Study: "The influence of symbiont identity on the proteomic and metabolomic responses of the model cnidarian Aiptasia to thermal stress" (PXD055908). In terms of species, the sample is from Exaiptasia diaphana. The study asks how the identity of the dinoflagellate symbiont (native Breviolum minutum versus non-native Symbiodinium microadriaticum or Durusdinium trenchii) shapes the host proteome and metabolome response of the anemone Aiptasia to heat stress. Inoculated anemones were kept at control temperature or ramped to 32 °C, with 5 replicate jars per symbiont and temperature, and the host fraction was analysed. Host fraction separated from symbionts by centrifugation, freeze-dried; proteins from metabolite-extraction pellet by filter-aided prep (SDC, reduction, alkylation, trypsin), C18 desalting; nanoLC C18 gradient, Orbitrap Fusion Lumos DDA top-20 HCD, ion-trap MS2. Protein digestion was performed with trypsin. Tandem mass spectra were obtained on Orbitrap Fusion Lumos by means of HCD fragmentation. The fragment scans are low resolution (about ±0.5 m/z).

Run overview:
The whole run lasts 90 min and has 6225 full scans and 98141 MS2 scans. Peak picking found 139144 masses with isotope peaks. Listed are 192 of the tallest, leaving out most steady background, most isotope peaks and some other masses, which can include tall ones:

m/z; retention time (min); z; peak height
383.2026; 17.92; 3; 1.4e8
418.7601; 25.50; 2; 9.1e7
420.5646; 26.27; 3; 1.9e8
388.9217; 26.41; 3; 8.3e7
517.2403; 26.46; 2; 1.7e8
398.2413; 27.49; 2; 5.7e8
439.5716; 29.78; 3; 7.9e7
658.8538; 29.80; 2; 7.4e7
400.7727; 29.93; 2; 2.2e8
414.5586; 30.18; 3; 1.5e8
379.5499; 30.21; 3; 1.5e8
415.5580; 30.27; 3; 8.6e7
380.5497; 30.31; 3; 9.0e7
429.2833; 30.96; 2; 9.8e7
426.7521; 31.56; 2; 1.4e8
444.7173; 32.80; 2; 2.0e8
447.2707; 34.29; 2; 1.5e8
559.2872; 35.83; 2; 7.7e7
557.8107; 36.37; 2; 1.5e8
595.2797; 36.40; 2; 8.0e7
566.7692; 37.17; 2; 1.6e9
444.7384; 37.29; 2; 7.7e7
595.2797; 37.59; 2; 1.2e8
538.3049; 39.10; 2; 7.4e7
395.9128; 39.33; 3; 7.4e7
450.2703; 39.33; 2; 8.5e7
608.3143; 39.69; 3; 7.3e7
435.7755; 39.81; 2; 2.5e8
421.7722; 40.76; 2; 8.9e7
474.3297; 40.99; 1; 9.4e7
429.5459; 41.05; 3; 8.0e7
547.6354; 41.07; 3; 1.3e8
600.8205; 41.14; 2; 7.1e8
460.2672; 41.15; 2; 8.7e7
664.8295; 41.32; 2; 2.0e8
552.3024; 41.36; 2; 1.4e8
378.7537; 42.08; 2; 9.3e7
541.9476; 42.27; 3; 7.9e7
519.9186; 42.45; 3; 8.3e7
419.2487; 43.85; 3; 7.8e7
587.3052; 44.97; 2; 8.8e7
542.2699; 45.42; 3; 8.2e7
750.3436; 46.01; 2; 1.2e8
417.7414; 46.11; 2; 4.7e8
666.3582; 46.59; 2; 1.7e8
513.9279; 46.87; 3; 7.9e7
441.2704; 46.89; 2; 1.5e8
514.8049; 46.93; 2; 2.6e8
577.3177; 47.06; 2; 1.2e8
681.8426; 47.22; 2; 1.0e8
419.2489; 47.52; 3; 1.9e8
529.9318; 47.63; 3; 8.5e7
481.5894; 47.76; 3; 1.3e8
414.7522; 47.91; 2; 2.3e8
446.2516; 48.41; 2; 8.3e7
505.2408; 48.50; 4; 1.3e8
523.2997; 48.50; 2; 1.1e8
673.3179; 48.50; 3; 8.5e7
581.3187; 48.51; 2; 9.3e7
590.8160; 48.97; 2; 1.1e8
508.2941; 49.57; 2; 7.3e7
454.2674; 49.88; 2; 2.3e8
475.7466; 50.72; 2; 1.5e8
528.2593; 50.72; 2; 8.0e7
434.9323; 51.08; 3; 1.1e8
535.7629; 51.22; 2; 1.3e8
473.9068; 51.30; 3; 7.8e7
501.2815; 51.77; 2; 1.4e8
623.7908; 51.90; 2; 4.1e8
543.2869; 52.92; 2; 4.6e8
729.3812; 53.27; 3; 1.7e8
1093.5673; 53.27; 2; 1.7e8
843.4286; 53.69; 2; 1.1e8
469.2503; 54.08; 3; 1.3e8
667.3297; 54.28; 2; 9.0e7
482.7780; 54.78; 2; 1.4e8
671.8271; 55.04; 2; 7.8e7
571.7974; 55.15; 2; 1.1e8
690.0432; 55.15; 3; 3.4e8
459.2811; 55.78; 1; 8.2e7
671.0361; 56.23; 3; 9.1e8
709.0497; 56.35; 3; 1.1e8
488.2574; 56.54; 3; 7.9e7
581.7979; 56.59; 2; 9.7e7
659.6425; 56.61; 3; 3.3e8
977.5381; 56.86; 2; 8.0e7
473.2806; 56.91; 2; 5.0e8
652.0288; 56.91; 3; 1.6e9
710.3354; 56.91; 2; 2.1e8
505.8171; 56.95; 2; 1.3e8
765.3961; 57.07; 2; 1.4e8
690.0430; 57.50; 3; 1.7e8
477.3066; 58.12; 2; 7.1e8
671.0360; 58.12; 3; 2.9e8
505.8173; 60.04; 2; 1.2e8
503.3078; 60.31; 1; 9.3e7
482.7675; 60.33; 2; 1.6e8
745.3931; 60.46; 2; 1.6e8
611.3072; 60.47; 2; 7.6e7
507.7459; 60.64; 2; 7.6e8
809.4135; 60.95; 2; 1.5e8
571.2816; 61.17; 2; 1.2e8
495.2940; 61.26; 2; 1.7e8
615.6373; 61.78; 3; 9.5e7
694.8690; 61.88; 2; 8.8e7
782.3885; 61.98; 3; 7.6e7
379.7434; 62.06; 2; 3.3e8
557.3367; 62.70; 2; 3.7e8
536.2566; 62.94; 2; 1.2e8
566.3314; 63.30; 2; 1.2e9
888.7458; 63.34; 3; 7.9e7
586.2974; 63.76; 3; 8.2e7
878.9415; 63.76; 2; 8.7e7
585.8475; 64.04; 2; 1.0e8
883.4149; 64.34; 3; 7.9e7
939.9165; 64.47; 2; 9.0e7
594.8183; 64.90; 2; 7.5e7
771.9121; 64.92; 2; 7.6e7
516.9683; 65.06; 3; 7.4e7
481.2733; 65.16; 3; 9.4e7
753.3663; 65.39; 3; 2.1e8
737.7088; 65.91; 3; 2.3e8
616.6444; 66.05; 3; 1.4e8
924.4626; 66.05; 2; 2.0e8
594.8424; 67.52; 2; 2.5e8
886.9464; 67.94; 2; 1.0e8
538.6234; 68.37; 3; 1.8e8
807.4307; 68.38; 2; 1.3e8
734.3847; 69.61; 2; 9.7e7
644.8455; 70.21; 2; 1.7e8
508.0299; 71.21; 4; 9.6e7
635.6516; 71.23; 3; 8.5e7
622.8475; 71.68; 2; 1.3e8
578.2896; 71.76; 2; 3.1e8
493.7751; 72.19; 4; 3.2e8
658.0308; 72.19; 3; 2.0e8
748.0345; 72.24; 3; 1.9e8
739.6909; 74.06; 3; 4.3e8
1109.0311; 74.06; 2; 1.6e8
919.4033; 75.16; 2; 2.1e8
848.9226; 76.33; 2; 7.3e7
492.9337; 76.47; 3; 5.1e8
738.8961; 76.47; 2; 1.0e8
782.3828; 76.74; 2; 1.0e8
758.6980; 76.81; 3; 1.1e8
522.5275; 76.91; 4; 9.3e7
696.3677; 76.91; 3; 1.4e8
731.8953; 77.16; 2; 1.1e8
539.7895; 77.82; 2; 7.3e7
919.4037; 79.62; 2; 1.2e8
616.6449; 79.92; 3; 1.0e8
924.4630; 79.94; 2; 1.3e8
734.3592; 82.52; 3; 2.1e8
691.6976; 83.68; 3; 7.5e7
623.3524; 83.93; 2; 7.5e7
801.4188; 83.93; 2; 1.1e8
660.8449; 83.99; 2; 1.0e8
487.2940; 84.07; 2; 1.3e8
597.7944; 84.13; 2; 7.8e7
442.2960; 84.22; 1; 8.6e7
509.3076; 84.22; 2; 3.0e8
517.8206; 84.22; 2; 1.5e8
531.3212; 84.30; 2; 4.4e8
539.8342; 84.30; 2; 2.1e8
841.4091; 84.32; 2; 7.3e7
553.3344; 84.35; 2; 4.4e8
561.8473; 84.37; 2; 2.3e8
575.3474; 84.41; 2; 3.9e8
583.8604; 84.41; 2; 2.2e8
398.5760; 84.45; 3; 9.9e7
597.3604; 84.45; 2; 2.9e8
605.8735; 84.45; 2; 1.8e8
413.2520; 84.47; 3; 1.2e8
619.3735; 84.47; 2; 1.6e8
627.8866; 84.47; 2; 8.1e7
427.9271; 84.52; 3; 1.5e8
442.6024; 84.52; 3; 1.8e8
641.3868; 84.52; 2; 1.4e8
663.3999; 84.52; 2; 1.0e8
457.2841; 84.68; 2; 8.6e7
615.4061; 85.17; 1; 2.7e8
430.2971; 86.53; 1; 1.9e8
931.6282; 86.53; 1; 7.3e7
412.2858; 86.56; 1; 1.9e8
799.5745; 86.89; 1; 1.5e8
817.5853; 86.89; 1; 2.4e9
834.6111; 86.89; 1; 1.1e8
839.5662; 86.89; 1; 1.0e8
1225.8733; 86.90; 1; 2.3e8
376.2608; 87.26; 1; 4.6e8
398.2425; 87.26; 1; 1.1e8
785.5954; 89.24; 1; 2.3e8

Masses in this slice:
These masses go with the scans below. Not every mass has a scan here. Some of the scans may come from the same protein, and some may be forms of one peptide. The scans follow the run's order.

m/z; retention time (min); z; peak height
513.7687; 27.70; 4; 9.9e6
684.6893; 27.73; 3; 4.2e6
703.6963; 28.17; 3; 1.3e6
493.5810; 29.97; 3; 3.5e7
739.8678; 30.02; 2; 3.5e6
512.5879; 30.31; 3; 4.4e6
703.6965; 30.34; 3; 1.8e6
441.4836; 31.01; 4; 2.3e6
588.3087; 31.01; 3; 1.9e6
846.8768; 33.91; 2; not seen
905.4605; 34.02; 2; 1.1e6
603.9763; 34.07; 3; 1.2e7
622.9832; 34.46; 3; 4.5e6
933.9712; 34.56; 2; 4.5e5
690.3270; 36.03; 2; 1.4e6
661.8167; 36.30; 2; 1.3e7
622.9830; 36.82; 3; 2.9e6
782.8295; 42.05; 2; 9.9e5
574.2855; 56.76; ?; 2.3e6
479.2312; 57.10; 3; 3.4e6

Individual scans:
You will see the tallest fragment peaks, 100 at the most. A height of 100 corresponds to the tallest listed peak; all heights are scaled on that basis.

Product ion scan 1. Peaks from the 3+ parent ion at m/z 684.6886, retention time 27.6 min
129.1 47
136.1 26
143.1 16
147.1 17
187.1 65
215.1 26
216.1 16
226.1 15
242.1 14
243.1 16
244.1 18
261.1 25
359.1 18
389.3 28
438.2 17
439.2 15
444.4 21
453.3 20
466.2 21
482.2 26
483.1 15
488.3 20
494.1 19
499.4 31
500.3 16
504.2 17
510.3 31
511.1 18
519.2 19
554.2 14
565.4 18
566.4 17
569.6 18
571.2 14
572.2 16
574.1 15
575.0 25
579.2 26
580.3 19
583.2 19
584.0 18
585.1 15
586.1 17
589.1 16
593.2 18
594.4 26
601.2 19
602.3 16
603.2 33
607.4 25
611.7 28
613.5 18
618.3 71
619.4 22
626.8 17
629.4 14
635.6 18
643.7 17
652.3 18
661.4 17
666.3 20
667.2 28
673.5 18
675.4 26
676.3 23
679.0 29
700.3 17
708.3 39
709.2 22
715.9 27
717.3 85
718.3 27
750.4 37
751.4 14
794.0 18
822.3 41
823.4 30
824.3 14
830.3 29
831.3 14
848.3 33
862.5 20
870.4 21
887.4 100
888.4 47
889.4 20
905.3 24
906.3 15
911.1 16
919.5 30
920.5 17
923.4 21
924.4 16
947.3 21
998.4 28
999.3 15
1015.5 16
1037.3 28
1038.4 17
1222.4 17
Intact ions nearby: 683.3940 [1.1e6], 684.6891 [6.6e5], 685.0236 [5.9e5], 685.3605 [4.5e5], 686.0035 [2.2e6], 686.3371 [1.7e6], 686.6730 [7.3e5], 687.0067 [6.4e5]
Identified fragments: 129.1 is y1-H2O | 147.1 is y1 | 187.1 is a2 | 215.1 is b2 | 243.1 is y2-H2O | 244.1 is y2-NH3 | 261.1 is y2 | 389.3 is y3 | 444.4 is y8++ | 466.2 is b4 | 504.2 is y4 | 510.3 is b9-H2O++ | 519.2 is b9++ | 565.4 is y10++ | 579.2 is b5 | 583.2 is b10++ | 601.2 is y5-NH3 | 603.2 is b11-H2O++ or b11-NH3++ | 611.7 is b11++ | 618.3 is y5 | 619.4 is y5 isotope | 700.3 is y6-NH3 | 708.3 is b6 | 709.2 is b6 isotope | 717.3 is y6 | 718.3 is y6 isotope | 794.0 is y14++ | 822.3 is b7 | 830.3 is y7 | 831.3 is y7 isotope | 862.5 is y15++ | 870.4 is y8-NH3 | 887.4 is y8 | 888.4 is y8 isotope | 905.3 is b8-H2O | 919.5 is y16++ | 923.4 is b8 | 1015.5 is y9 | 1222.4 is b11
First choice: TINHLENTNQGLVNDKNK, probability 0.99
Protein: Uncharacterized protein (A0A913WWE5)

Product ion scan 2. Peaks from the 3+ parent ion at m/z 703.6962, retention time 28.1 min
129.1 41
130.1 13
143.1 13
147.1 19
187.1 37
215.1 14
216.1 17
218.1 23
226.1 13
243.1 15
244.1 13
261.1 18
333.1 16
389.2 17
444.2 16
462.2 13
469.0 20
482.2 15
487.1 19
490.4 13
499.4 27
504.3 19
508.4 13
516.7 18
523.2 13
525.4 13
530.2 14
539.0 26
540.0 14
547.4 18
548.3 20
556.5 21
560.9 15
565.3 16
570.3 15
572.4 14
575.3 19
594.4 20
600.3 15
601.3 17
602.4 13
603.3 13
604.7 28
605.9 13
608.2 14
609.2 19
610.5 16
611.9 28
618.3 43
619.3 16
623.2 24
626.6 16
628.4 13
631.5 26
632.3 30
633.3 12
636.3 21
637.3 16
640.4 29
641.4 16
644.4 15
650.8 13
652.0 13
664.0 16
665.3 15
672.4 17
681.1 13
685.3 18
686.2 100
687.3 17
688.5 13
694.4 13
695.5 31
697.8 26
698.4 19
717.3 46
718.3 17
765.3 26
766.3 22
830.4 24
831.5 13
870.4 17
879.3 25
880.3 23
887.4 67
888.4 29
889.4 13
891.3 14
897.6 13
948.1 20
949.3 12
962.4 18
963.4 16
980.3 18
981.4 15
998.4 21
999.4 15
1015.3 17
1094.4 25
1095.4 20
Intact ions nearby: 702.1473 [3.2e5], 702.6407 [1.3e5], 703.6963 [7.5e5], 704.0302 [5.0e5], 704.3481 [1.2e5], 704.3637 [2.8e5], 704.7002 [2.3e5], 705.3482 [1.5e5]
Relative to scan 1, the neutral mass is about 57.02 Da heavier. The peaks in common include that scan's y2, y3, y4, y5, y6, y7, y8 and y10++. Shifted by that mass: that scan's b4 to 523.2, b5 to 636.3, b6 to 765.3, b7 to 879.3, b8 to 980.3.
Identified fragments: 129.1 is y1-H2O | 147.1 is y1 | 187.1 is a2 | 215.1 is b2 | 261.1 is y2 | 389.2 is y3 | 487.1 is y4-NH3 | 504.3 is y4 | 508.4 is y9++ | 523.2 is b4 | 565.3 is y10++ | 611.9 is b10++ | 618.3 is y5 | 636.3 is b5 | 640.4 is b11++ | 717.3 is y6 | 718.3 is y6 isotope | 765.3 is b6 | 830.4 is y7 | 831.5 is y7 isotope | 870.4 is y8-NH3 | 879.3 is b7 | 887.4 is y8 | 888.4 is y8 isotope | 948.1 is y16++ | 962.4 is b8-H2O | 980.3 is b8 | 981.4 is b8 isotope | 1094.4 is b9 | 1095.4 is b9 isotope
First choice: TINH[Carbamidomethyl]LENTNQGLVNDKNK, probability 0.70
Protein: Uncharacterized protein (A0A913WWE5), if the peptide is right

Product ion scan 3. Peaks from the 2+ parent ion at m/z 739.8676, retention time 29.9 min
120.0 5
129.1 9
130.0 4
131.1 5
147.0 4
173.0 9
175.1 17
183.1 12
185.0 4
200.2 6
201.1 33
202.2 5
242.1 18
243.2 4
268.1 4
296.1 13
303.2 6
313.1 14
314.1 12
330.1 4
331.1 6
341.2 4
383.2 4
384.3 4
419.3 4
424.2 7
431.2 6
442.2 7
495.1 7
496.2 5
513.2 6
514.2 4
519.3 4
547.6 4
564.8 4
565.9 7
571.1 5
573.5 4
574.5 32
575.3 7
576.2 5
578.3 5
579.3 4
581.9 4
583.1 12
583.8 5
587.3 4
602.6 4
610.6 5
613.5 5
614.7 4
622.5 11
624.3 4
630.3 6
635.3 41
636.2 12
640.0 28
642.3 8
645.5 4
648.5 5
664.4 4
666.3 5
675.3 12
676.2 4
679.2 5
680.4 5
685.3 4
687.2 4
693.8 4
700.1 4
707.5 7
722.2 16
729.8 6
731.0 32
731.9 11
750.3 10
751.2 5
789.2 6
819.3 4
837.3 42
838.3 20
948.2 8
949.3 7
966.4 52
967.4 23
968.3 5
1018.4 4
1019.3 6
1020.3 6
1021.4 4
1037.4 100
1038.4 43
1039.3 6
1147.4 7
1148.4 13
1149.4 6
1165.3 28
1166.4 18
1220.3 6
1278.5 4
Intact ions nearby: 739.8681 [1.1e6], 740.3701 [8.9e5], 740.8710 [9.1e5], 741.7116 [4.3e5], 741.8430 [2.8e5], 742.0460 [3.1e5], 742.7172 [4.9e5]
Identified fragments: 120.0 is Imm-F | 173.0 is a2 | 175.1 is y1 | 183.1 is b2-H2O | 201.1 is b2 | 296.1 is b3-H2O | 303.2 is y2 | 314.1 is b3 | 424.2 is b4-H2O | 431.2 is y3 | 442.2 is b4 | 495.1 is b5-H2O | 513.2 is b5 | 578.3 is y4 | 583.1 is y10++ | 624.3 is b6-H2O | 635.3 is y5 | 636.2 is y5 isotope | 640.0 is y11++ | 642.3 is b6 | 675.3 is y12++ | 731.0 is parent-H2O++ | 750.3 is y6 | 751.2 is y6 isotope | 819.3 is y7-H2O | 837.3 is y7 | 838.3 is y7 isotope | 966.4 is y8 | 967.4 is y8 isotope | 1037.4 is y9 | 1038.4 is y9 isotope | 1148.4 is y10-NH3 or a11 | 1165.3 is y10 | 1166.4 is y10 isotope | 1278.5 is y11
First choice: EALQAESDGFQKR, probability 0.99
Protein: Uncharacterized protein (A0A913WWE5)

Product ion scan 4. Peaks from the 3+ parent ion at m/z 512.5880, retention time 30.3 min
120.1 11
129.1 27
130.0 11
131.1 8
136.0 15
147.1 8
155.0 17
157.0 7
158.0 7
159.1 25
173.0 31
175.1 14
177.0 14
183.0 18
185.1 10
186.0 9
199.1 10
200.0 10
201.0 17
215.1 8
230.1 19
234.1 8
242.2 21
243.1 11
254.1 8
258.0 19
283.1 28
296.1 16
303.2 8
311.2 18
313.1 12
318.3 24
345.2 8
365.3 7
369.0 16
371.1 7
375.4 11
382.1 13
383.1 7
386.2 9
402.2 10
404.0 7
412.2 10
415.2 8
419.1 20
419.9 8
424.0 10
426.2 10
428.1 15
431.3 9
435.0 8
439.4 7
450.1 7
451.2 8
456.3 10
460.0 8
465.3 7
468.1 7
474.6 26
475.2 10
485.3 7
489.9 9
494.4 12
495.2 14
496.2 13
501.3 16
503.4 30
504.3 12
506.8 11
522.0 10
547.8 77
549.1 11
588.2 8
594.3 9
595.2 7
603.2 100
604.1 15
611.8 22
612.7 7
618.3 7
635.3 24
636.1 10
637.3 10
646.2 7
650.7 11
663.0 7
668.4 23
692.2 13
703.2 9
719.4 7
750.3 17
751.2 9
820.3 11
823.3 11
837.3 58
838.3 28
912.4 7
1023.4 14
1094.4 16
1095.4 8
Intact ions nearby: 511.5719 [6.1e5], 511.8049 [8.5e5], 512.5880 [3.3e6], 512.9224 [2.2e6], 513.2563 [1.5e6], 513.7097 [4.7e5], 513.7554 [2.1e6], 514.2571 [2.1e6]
Against scan 3, the neutral mass is about 57.02 Da heavier. The peaks in common include that scan's b2, y1, y2, y3, y5, y6 and y7. Shifted by that mass, divided by the ion's charge: scan 3's y8 to 1023.4, y9 to 1094.4, y10++ to 611.8, y11++ to 668.4.
Identified fragments: 120.1 is Imm-F | 157.0 is y1-H2O | 158.0 is y1-NH3 | 173.0 is a2 | 175.1 is y1 | 183.0 is b2-H2O | 201.0 is b2 | 296.1 is b3-H2O | 303.2 is y2 | 318.3 is y5++ | 419.1 is y7++ | 431.3 is y3 | 451.2 is b8++ | 495.2 is b5-H2O | 506.8 is parent-H2O+++ | 547.8 is y9++ | 603.2 is y10-H2O++ or y10-NH3++ | 611.8 is y10++ | 618.3 is y5-NH3 | 635.3 is y5 | 636.1 is y5 isotope | 668.4 is y11++ | 750.3 is y6 | 751.2 is y6 isotope | 837.3 is y7 | 838.3 is y7 isotope | 1023.4 is y8 | 1094.4 is y9 | 1095.4 is y9 isotope
First choice: EALQAE[Carbamidomethyl]SDGFQKR, probability 0.90
Protein: Uncharacterized protein (A0A913WWE5)

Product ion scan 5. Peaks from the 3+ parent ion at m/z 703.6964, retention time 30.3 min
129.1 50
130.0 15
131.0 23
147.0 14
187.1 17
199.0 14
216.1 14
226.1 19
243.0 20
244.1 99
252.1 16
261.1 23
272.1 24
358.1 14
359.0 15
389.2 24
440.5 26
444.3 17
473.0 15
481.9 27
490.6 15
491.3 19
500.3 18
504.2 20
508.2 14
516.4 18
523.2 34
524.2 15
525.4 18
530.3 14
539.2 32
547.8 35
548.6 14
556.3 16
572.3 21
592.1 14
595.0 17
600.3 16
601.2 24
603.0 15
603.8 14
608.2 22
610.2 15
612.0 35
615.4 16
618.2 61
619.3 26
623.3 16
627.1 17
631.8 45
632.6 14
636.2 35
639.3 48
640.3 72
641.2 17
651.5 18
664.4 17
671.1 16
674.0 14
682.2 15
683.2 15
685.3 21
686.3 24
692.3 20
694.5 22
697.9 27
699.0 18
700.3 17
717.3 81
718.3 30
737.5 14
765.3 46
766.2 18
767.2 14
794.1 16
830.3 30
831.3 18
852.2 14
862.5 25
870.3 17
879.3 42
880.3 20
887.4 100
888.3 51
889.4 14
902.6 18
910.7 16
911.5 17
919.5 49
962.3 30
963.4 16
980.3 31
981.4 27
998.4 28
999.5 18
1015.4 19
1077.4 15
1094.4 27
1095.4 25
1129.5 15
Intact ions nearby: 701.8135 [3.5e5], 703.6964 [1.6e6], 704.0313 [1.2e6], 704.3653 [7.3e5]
Identified fragments: 147.0 is y1 | 243.0 is y2-H2O | 261.1 is y2 | 389.2 is y3 | 444.3 is y8++ | 490.6 is b8++ | 504.2 is y4 | 508.2 is y9++ | 523.2 is b4 | 524.2 is b4 isotope | 547.8 is b9++ | 612.0 is b10++ | 618.2 is y5 | 619.3 is y5 isotope | 636.2 is b5 | 640.3 is b11++ | 717.3 is y6 | 718.3 is y6 isotope | 737.5 is y13++ or b13-H2O++ | 765.3 is b6 | 766.2 is b6 isotope | 830.3 is y7 | 831.3 is y7 isotope | 870.3 is y8-NH3 | 879.3 is b7 | 880.3 is b7 isotope | 887.4 is y8 | 888.3 is y8 isotope | 980.3 is b8 | 1015.4 is y9 | 1094.4 is b9 | 1129.5 is y10
First choice: TINH[Carbamidomethyl]LENTNQGLVNDKNK, probability 0.20; [Carbamidomethyl]-TINHLENTNQGLVNDKNK, probability 0.20
Protein: Uncharacterized protein (A0A913WWE5), if the peptide is right

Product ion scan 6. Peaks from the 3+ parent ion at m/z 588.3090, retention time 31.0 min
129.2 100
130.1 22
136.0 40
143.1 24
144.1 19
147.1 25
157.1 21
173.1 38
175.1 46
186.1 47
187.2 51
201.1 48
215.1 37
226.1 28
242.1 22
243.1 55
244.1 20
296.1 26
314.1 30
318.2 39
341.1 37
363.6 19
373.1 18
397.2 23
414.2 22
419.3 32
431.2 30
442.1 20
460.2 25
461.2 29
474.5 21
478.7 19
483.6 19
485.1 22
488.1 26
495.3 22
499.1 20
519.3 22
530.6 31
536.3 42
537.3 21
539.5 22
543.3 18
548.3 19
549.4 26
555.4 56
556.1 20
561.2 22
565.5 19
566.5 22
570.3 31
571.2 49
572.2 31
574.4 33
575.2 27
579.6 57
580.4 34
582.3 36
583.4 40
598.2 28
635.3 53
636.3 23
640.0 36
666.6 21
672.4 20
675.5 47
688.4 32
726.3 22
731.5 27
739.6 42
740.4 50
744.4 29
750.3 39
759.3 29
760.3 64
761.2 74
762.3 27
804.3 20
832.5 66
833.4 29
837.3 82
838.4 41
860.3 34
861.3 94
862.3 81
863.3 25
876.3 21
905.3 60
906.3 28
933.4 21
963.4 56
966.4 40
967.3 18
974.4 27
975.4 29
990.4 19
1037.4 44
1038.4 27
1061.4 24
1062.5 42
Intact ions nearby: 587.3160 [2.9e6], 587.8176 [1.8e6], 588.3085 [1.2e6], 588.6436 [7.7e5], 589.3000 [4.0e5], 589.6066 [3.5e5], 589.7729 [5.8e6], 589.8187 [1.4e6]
Against scan 4, the neutral mass is about 227.16 Da heavier. Recurring here: that scan's y1, y3, y5, y6 and y7.
Identified fragments: 129.2 is a2 | 157.1 is b2 | 175.1 is y1 | 243.1 is b5++ | 397.2 is b4-NH3 | 414.2 is b4 | 431.2 is y3 | 483.6 is y8++ | 485.1 is b5 | 519.3 is y9++ | 536.3 is y14+++ | 555.4 is y15+++ | 561.2 is y4-NH3 | 582.3 is parent-H2O+++ | 583.4 is y10++ | 598.2 is b6 | 635.3 is y5 | 636.3 is y5 isotope | 640.0 is y11++ | 675.5 is y12++ | 726.3 is b7 | 739.6 is y13++ | 750.3 is y6 | 804.3 is y14++ | 832.5 is y15++ | 837.3 is y7 | 838.4 is y7 isotope | 966.4 is y8 | 967.3 is y8 isotope | 1037.4 is y9 | 1038.4 is y9 isotope
First choice: VGKEALQAESDGFQKR, probability 0.99
Protein: Uncharacterized protein (A0A913WWE5)

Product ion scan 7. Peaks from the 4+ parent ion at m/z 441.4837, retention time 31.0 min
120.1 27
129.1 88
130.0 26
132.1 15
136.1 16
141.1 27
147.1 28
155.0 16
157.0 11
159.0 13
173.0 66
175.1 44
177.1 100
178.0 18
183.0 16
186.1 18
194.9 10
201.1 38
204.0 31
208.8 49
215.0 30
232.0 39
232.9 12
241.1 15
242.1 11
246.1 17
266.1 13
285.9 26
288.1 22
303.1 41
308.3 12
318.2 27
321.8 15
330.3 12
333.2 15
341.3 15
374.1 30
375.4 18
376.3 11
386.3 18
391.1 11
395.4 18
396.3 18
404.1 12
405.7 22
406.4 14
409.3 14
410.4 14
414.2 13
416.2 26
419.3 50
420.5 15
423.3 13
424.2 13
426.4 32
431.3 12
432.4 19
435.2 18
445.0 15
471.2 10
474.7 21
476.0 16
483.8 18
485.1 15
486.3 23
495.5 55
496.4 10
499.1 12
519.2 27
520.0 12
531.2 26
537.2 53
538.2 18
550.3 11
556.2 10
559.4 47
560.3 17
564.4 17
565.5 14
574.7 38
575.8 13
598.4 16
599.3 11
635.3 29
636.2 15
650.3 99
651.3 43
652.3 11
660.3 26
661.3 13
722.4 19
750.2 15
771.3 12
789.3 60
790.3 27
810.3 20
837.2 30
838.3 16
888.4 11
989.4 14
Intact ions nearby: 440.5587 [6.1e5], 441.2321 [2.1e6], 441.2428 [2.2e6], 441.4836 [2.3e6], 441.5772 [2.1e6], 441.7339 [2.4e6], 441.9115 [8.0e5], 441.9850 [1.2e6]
Same neutral mass as scan 6, at another charge and at about the same time. Recurring here: scan 6's b6, y1, y3, y5, y6, y7, y8++ and y9++.
Identified fragments: 120.1 is Imm-F | 129.1 is a2 | 157.0 is b2 or y1-H2O | 175.1 is y1 | 303.1 is y2 | 414.2 is b4 | 419.3 is y7++ | 431.3 is y3 | 483.8 is y8++ | 485.1 is b5 | 519.2 is y9++ | 598.4 is b6 | 635.3 is y5 | 636.2 is y5 isotope | 750.2 is y6 | 837.2 is y7 | 838.3 is y7 isotope
First choice: VGKEALQAESDGFQKR, probability 0.99
Protein: Uncharacterized protein (A0A913WWE5)

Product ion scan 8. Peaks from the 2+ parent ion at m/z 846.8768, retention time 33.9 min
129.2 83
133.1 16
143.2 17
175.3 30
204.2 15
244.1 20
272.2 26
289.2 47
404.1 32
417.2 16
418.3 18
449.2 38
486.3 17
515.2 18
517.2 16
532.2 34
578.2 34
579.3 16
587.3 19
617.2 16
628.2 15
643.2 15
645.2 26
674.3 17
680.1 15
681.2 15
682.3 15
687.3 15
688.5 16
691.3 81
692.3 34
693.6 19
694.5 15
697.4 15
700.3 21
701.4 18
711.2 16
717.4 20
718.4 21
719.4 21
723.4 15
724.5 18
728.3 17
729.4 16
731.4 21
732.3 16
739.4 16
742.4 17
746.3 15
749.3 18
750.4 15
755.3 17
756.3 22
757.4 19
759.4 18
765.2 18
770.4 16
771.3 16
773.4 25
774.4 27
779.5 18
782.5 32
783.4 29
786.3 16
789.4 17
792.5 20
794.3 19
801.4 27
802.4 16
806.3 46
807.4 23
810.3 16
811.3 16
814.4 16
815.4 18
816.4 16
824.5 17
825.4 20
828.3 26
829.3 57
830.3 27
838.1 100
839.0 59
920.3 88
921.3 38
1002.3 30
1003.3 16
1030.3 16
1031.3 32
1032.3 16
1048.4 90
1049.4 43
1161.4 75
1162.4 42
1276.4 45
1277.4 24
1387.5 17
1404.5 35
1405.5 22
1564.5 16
Identified fragments: 175.3 is y1 | 272.2 is b2-NH3 | 289.2 is b2 | 404.1 is y6++ | 417.2 is b3 | 449.2 is y3 | 515.2 is b4-NH3 | 532.2 is b4 | 578.2 is y4 | 579.3 is y4 isotope | 617.2 is a5 | 628.2 is b5-NH3 | 645.2 is b5 | 674.3 is y5-NH3 | 691.3 is y5 | 692.3 is y5 isotope | 755.3 is b6-H2O | 756.3 is b6-NH3 | 773.4 is b6 | 806.3 is y6 | 807.4 is y6 isotope | 838.1 is parent-H2O++ | 920.3 is y7 | 921.3 is y7 isotope | 1002.3 is b8 | 1003.3 is b8 isotope | 1030.3 is y8-H2O | 1048.4 is y8 | 1049.4 is y8 isotope | 1161.4 is y9 | 1162.4 is y9 isotope | 1276.4 is y10 | 1277.4 is y10 isotope | 1404.5 is y11 | 1405.5 is y11 isotope | 1564.5 is y12
First choice: KC[Carbamidomethyl]QDLQNDLENC[Carbamidomethyl]R, probability 0.99
Protein: Uncharacterized protein (A0A913WWE5)

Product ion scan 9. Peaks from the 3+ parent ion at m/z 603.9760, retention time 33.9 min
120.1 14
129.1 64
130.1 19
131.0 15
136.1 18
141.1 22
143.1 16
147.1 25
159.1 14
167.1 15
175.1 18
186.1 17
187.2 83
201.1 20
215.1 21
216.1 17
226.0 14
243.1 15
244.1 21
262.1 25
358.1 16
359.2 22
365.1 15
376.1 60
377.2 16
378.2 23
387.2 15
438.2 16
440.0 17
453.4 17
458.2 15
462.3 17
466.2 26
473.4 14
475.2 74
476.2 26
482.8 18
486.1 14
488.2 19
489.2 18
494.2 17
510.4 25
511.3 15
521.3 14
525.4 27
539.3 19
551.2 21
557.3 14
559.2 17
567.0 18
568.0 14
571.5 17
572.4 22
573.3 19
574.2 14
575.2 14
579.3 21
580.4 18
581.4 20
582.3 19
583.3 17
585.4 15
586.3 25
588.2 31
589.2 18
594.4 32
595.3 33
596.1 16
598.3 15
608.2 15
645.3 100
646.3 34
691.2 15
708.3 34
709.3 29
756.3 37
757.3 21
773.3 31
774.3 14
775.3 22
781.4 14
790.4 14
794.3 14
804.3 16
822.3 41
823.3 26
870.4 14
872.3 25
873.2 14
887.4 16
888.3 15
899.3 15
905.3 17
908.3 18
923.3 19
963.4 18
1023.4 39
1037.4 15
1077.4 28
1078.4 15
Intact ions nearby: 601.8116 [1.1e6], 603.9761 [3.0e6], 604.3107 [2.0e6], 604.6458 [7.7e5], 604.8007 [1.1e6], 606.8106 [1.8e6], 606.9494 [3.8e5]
Compared with scan 1, this peptide measures about 242.14 Da lighter. Shared peaks include scan 1's b2, b4, b5, b6, b7, b8 and y1. Moved by the same mass, divided by the ion's charge: scan 1's b10++ to 462.3 (b8++ here), y4 to 262.1 (y2 here), y5 to 376.1 (y3 here), y6 to 475.2 (y4 here), y7 to 588.2 (y5 here).
Identified fragments: 129.1 is y1-H2O | 147.1 is y1 | 187.2 is a2 | 215.1 is b2 | 262.1 is y2 | 358.1 is y3-H2O | 376.1 is y3 | 377.2 is y3 isotope | 458.2 is y4-NH3 | 462.3 is b8++ | 466.2 is b4 | 475.2 is y4 | 476.2 is y4 isotope | 579.3 is b5 | 588.2 is y5 | 645.3 is y6 | 646.3 is y6 isotope | 708.3 is b6 | 756.3 is y7-NH3 | 757.3 is y7-NH3 isotope | 773.3 is y7 | 774.3 is y7 isotope | 804.3 is b7-H2O | 822.3 is b7 | 823.3 is b7 isotope | 887.4 is y8 | 923.3 is b8 | 1037.4 is b9
First choice: TINHLENTNQGLVNDK, probability 0.99
Protein: Uncharacterized protein (A0A913WWE5)

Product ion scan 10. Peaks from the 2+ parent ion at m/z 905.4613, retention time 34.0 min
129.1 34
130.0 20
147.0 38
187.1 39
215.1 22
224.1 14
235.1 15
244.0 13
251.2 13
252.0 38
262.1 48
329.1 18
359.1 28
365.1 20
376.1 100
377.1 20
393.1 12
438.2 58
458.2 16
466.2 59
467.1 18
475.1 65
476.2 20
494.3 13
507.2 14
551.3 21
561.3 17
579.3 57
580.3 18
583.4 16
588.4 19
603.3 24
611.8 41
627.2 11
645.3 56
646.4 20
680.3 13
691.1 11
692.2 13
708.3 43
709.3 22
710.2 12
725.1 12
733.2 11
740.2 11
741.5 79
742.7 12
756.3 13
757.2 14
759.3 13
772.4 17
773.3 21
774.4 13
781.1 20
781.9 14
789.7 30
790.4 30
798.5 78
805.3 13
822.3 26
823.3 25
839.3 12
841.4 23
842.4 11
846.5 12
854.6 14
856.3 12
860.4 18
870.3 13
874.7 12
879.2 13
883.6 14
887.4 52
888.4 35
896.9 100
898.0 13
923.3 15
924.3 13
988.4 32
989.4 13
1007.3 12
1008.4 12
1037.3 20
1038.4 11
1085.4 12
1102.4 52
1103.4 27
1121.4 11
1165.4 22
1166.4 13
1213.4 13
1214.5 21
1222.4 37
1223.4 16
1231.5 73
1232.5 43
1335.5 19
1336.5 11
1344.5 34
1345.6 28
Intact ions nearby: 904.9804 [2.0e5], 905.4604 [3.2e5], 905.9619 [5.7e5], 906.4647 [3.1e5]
Same neutral mass as scan 9, in a different charge state and at about the same time. The peaks in common include scan 9's y1, y2, y3, y4, y5, y6, y7 and y8.
Identified fragments: 129.1 is y1-H2O | 147.0 is y1 | 187.1 is a2 | 215.1 is b2 | 244.0 is y2-H2O | 262.1 is y2 | 329.1 is b3 | 376.1 is y3 | 377.1 is y3 isotope | 466.2 is b4 | 467.1 is b4 isotope | 475.1 is y4 | 476.2 is y4 isotope | 551.3 is a5 | 561.3 is b5-H2O | 579.3 is b5 | 580.3 is b5 isotope | 588.4 is y5 | 611.8 is b11++ | 627.2 is y6-H2O | 645.3 is y6 | 646.4 is y6 isotope | 680.3 is a6 | 708.3 is b6 | 709.3 is b6 isotope | 741.5 is y13++ | 756.3 is y7-NH3 | 773.3 is y7 | 774.4 is y7 isotope | 798.5 is y14++ | 805.3 is b7-NH3 | 822.3 is b7 | 870.3 is y8-NH3 | 887.4 is y8 | 888.4 is y8 isotope | 923.3 is b8 | 988.4 is y9 | 989.4 is y9 isotope | 1037.3 is b9 | 1038.4 is b9 isotope | 1102.4 is y10 | 1103.4 is y10 isotope | 1165.4 is b10 | 1166.4 is b10 isotope | 1214.5 is y11-NH3 | 1222.4 is b11 | 1223.4 is b11 isotope | 1231.5 is y11 | 1232.5 is y11 isotope | 1344.5 is y12 | 1345.6 is y12 isotope
First choice: TINHLENTNQGLVNDK, probability 0.99
Protein: Uncharacterized protein (A0A913WWE5)

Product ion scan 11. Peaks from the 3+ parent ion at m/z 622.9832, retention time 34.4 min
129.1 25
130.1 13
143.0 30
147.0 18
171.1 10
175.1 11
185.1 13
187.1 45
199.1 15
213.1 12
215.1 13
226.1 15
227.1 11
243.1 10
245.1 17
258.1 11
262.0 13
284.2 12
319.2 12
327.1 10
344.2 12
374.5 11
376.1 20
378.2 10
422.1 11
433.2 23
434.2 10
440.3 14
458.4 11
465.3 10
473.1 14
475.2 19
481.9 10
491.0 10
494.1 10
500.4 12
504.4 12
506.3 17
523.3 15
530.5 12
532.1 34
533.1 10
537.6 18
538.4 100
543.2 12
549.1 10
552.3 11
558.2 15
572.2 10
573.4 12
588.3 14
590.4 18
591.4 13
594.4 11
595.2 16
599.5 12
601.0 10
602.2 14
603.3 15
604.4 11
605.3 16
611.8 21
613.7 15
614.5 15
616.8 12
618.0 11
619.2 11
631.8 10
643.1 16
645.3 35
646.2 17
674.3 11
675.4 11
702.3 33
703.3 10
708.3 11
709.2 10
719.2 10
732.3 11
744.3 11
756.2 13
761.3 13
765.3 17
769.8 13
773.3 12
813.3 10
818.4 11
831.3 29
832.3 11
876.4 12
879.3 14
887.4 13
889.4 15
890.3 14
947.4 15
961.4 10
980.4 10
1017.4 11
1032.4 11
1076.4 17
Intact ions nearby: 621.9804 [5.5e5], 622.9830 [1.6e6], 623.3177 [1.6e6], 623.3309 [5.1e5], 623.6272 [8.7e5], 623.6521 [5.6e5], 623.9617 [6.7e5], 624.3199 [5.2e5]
Relative to scan 10, the neutral mass is about 57.02 Da heavier. Recurring here: that scan's y1, y2, y3, y4, y5, y6, y7 and y8. Moved by the same mass, divided by the ion's charge: that scan's b6 to 765.3, b7 to 879.3, b8 to 980.4, y13++ to 769.8.
Identified fragments: 129.1 is y1-H2O | 147.0 is y1 | 187.1 is a2 | 215.1 is b2 | 262.0 is y2 | 376.1 is y3 | 440.3 is b7++ | 475.2 is y4 | 588.3 is y5 | 611.8 is b10++ | 645.3 is y6 | 646.2 is y6 isotope | 765.3 is b6 | 769.8 is y13++ | 773.3 is y7 | 879.3 is b7 | 887.4 is y8 | 980.4 is b8
First choice: TINH[Carbamidomethyl]LENTNQGLVNDK, probability 0.85
Protein: Uncharacterized protein (A0A913WWE5)

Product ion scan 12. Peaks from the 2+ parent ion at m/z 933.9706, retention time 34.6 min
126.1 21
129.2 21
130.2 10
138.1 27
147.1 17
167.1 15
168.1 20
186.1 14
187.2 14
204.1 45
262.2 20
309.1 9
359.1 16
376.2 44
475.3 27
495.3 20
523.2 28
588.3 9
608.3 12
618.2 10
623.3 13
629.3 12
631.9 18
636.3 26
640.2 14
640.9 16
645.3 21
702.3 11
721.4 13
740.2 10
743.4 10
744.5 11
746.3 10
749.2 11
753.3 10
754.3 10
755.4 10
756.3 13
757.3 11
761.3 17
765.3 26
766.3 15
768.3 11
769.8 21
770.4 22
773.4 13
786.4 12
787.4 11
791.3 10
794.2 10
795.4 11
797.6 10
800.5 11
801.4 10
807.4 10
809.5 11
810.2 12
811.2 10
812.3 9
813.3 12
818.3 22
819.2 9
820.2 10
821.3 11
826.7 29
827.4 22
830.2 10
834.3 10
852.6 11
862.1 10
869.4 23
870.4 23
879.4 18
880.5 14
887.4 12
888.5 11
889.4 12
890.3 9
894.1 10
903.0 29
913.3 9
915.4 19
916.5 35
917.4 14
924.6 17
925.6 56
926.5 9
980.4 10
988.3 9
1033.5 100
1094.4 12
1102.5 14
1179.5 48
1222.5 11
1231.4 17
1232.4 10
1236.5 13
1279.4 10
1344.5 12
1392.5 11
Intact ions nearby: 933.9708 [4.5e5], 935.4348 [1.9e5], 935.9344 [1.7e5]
Same neutral mass as scan 11, in a different charge state and at about the same time. Shared peaks include scan 11's y1, y2, y3, y4, y5, y6, y7 and y8.
Identified fragments: 147.1 is y1 | 262.2 is y2 | 359.1 is y3-NH3 | 376.2 is y3 | 475.3 is y4 | 495.3 is a4 | 523.2 is b4 | 588.3 is y5 | 636.3 is b5 | 645.3 is y6 | 755.4 is y7-H2O | 765.3 is b6 | 766.3 is b6 isotope | 773.4 is y7 | 869.4 is y8-H2O | 870.4 is y8-NH3 | 879.4 is b7 | 887.4 is y8 | 980.4 is b8 | 988.3 is y9 | 1102.5 is y10 | 1231.4 is y11 | 1232.4 is y11 isotope | 1344.5 is y12
First choice: TINH[Carbamidomethyl]LENTNQGLVNDK, probability 0.90
Protein: Uncharacterized protein (A0A913WWE5)

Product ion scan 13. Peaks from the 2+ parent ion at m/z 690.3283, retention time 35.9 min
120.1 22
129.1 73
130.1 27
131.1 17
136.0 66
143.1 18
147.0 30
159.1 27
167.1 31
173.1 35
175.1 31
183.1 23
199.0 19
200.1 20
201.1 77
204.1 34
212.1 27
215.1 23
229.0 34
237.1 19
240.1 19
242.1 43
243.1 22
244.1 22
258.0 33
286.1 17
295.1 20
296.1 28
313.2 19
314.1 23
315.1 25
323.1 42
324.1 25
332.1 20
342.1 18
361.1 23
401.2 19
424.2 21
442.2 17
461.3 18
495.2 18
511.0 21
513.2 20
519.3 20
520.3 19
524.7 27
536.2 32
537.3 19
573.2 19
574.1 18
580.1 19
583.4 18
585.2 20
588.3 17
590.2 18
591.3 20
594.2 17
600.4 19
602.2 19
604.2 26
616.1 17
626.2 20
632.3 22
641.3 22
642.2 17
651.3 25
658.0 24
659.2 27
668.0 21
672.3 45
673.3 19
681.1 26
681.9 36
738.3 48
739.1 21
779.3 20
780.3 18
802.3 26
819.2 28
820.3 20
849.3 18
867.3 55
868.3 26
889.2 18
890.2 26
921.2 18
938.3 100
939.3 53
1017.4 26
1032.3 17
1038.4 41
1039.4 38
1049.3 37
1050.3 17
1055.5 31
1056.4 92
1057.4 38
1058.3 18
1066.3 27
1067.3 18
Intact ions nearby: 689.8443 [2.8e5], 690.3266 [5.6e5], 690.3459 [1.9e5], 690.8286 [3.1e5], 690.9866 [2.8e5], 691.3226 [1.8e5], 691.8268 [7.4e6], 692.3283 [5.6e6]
Identified fragments: no ion series assigned
First choice: unknown

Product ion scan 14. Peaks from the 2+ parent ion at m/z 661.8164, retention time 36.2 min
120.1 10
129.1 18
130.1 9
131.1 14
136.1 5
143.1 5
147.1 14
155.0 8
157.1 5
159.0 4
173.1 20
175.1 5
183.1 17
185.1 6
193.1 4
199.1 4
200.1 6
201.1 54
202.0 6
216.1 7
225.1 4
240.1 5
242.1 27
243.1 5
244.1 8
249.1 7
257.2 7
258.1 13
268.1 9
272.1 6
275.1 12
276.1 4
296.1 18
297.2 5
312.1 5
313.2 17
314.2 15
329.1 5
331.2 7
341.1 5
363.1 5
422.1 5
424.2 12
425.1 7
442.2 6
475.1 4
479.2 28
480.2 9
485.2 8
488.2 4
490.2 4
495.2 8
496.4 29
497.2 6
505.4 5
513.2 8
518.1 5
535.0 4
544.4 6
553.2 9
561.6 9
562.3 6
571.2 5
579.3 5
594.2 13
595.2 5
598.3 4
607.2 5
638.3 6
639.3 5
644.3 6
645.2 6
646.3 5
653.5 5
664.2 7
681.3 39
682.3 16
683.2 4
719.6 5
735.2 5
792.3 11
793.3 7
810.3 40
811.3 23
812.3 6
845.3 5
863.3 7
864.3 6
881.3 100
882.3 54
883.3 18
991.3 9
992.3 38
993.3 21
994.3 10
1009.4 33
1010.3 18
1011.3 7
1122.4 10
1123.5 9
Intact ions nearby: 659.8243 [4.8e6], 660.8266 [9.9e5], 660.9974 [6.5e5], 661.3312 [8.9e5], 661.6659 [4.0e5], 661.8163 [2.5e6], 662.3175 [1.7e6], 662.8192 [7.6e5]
Against scan 3, the neutral mass is about 156.10 Da lighter. Shared peaks include scan 3's b2, b3, b4 and b5. Shifted by that mass: that scan's y2 to 147.1 (y1 here), y3 to 275.1 (y2 here), y4 to 422.1 (y3 here), y5 to 479.2 (y4 here), y6 to 594.2 (y5 here).
Identified fragments: 120.1 is Imm-F | 129.1 is y1-H2O | 147.1 is y1 | 173.1 is a2 | 183.1 is b2-H2O | 201.1 is b2 | 257.2 is y2-H2O | 258.1 is y2-NH3 | 275.1 is y2 | 296.1 is b3-H2O | 314.2 is b3 | 341.1 is y6++ | 422.1 is y3 | 424.2 is b4-H2O | 442.2 is b4 | 479.2 is y4 | 480.2 is y4 isotope | 485.2 is a5 | 495.2 is b5-H2O | 496.4 is y9-H2O++ or b5-NH3 | 513.2 is b5 | 594.2 is y5 | 595.2 is y5 isotope | 664.2 is y6-NH3 | 681.3 is y6 | 682.3 is y6 isotope | 810.3 is y7 | 811.3 is y7 isotope | 863.3 is y8-H2O | 881.3 is y8 | 882.3 is y8 isotope | 1009.4 is y9 | 1010.3 is y9 isotope | 1122.4 is y10
First choice: EALQAESDGFQK, probability 0.99
Protein: Uncharacterized protein (A0A913WWE5)

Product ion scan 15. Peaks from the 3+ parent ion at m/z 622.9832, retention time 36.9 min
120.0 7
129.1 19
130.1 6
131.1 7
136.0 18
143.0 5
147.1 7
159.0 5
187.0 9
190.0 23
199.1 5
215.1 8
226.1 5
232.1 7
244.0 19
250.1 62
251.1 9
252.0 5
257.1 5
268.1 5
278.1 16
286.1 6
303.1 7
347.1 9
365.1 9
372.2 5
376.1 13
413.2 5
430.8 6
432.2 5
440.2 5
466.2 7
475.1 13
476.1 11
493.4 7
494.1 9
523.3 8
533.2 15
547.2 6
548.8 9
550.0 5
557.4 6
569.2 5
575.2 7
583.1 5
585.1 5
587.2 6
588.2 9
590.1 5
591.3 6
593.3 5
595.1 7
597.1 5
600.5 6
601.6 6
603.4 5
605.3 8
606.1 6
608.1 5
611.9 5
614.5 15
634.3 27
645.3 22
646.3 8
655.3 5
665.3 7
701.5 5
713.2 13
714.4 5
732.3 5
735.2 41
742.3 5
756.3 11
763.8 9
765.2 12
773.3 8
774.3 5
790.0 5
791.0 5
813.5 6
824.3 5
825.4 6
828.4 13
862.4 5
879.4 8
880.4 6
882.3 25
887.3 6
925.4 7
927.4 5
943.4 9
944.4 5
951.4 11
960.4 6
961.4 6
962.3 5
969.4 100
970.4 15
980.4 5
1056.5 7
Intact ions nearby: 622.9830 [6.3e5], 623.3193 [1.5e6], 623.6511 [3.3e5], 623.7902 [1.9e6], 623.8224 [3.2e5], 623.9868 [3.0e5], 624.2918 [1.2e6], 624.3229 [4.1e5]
Identified fragments: 129.1 is y1-H2O | 147.1 is y1 | 187.0 is a2 | 215.1 is b2 | 244.0 is y2-H2O | 376.1 is y3 | 475.1 is y4 | 523.3 is b4 | 588.2 is y5 | 645.3 is y6 | 646.3 is y6 isotope | 756.3 is y7-NH3 | 765.2 is b6 | 773.3 is y7 | 774.3 is y7 isotope | 879.4 is b7 | 887.3 is y8 | 980.4 is b8
First choice: TINH[Carbamidomethyl]LENTNQGLVNDK, probability 0.35; TINHLE[Carbamidomethyl]NTNQGLVNDK, probability 0.20; [Carbamidomethyl]-TINHLENTNQGLVNDK, probability 0.20
Protein: Uncharacterized protein (A0A913WWE5), if the peptide is right

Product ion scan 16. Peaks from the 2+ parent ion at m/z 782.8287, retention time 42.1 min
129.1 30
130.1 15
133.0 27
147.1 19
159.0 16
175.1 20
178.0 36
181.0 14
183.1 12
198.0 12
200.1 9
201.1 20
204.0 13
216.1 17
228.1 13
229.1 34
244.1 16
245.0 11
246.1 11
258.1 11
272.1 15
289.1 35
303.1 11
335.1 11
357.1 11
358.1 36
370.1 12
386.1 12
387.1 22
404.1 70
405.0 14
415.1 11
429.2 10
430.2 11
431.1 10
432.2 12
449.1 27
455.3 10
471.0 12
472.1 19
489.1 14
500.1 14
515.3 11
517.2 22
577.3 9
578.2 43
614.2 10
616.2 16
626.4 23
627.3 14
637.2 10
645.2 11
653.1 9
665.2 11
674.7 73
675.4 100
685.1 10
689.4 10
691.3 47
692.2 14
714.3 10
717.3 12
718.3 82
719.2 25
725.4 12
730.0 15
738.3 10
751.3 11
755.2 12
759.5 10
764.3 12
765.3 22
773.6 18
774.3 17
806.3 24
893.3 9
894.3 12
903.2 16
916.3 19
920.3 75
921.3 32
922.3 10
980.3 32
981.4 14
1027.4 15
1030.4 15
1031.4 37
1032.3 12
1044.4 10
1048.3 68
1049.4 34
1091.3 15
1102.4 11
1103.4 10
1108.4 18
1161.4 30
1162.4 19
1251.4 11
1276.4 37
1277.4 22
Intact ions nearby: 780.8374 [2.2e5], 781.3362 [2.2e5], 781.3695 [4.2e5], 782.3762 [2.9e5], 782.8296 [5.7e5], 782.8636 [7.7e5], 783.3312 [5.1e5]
Relative to scan 8, the neutral mass is about 128.10 Da lighter. Shared peaks include that scan's y3, y4, y5, y6, y7, y8, y9 and y10. Shifted by that mass: scan 8's b3 to 289.1 (b2 here), b4 to 404.1 (b3 here), b5 to 517.2 (b4 here), b6 to 645.2 (b5 here).
Identified fragments: 133.0 is a1 | 175.1 is y1 | 272.1 is b2-NH3 | 289.1 is b2 | 335.1 is y2 | 386.1 is b3-H2O | 387.1 is b3-NH3 | 404.1 is b3 | 405.0 is b3 isotope | 432.2 is y3-NH3 | 449.1 is y3 | 489.1 is a4 | 500.1 is b4-NH3 | 517.2 is b4 | 578.2 is y4 | 645.2 is b5 | 691.3 is y5 | 692.2 is y5 isotope | 806.3 is y6 | 920.3 is y7 | 921.3 is y7 isotope | 1030.4 is y8-H2O | 1031.4 is y8-NH3 | 1032.3 is y8-NH3 isotope | 1048.3 is y8 | 1049.4 is y8 isotope | 1161.4 is y9 | 1162.4 is y9 isotope | 1276.4 is y10 | 1277.4 is y10 isotope
First choice: C[Carbamidomethyl]QDLQNDLENC[Carbamidomethyl]R, probability 0.99
Protein: Uncharacterized protein (A0A913WWE5)

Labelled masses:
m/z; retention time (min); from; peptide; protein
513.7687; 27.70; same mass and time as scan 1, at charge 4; TINHLENTNQGLVNDKNK; Uncharacterized protein (A0A913WWE5)
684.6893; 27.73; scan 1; TINHLENTNQGLVNDKNK; Uncharacterized protein (A0A913WWE5)
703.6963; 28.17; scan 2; TINH[Carbamidomethyl]LENTNQGLVNDKNK (uncertain); Uncharacterized protein (A0A913WWE5), if the peptide is right
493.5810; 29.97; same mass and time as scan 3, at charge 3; EALQAESDGFQKR; Uncharacterized protein (A0A913WWE5)
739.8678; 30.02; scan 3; EALQAESDGFQKR; Uncharacterized protein (A0A913WWE5)
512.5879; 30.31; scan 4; EALQAE[Carbamidomethyl]SDGFQKR; Uncharacterized protein (A0A913WWE5)
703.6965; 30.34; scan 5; TINH[Carbamidomethyl]LENTNQGLVNDKNK (only a guess); Uncharacterized protein (A0A913WWE5), if the peptide is right
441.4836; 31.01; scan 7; VGKEALQAESDGFQKR; Uncharacterized protein (A0A913WWE5)
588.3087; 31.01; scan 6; VGKEALQAESDGFQKR; Uncharacterized protein (A0A913WWE5)
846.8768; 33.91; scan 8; KC[Carbamidomethyl]QDLQNDLENC[Carbamidomethyl]R; Uncharacterized protein (A0A913WWE5)
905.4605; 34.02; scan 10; TINHLENTNQGLVNDK; Uncharacterized protein (A0A913WWE5)
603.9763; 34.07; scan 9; TINHLENTNQGLVNDK; Uncharacterized protein (A0A913WWE5)
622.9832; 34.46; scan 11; TINH[Carbamidomethyl]LENTNQGLVNDK; Uncharacterized protein (A0A913WWE5)
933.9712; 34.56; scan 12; TINH[Carbamidomethyl]LENTNQGLVNDK; Uncharacterized protein (A0A913WWE5)
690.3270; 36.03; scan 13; unknown; -
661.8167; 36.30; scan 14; EALQAESDGFQK; Uncharacterized protein (A0A913WWE5)
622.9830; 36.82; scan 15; TINH[Carbamidomethyl]LENTNQGLVNDK (only a guess); Uncharacterized protein (A0A913WWE5), if the peptide is right
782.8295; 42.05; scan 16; C[Carbamidomethyl]QDLQNDLENC[Carbamidomethyl]R; Uncharacterized protein (A0A913WWE5)
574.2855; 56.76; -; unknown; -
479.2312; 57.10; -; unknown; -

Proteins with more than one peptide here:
- Scans 1, 3, 4, 6, 7, 8, 9, 10, 11, 12, 14 and 16: 7 peptides of Uncharacterized protein (A0A913WWE5). These scans cover residues 2457-2474 and 2485-2513 of its 2825 residues. Scans 2, 5 and 15 may belong here too.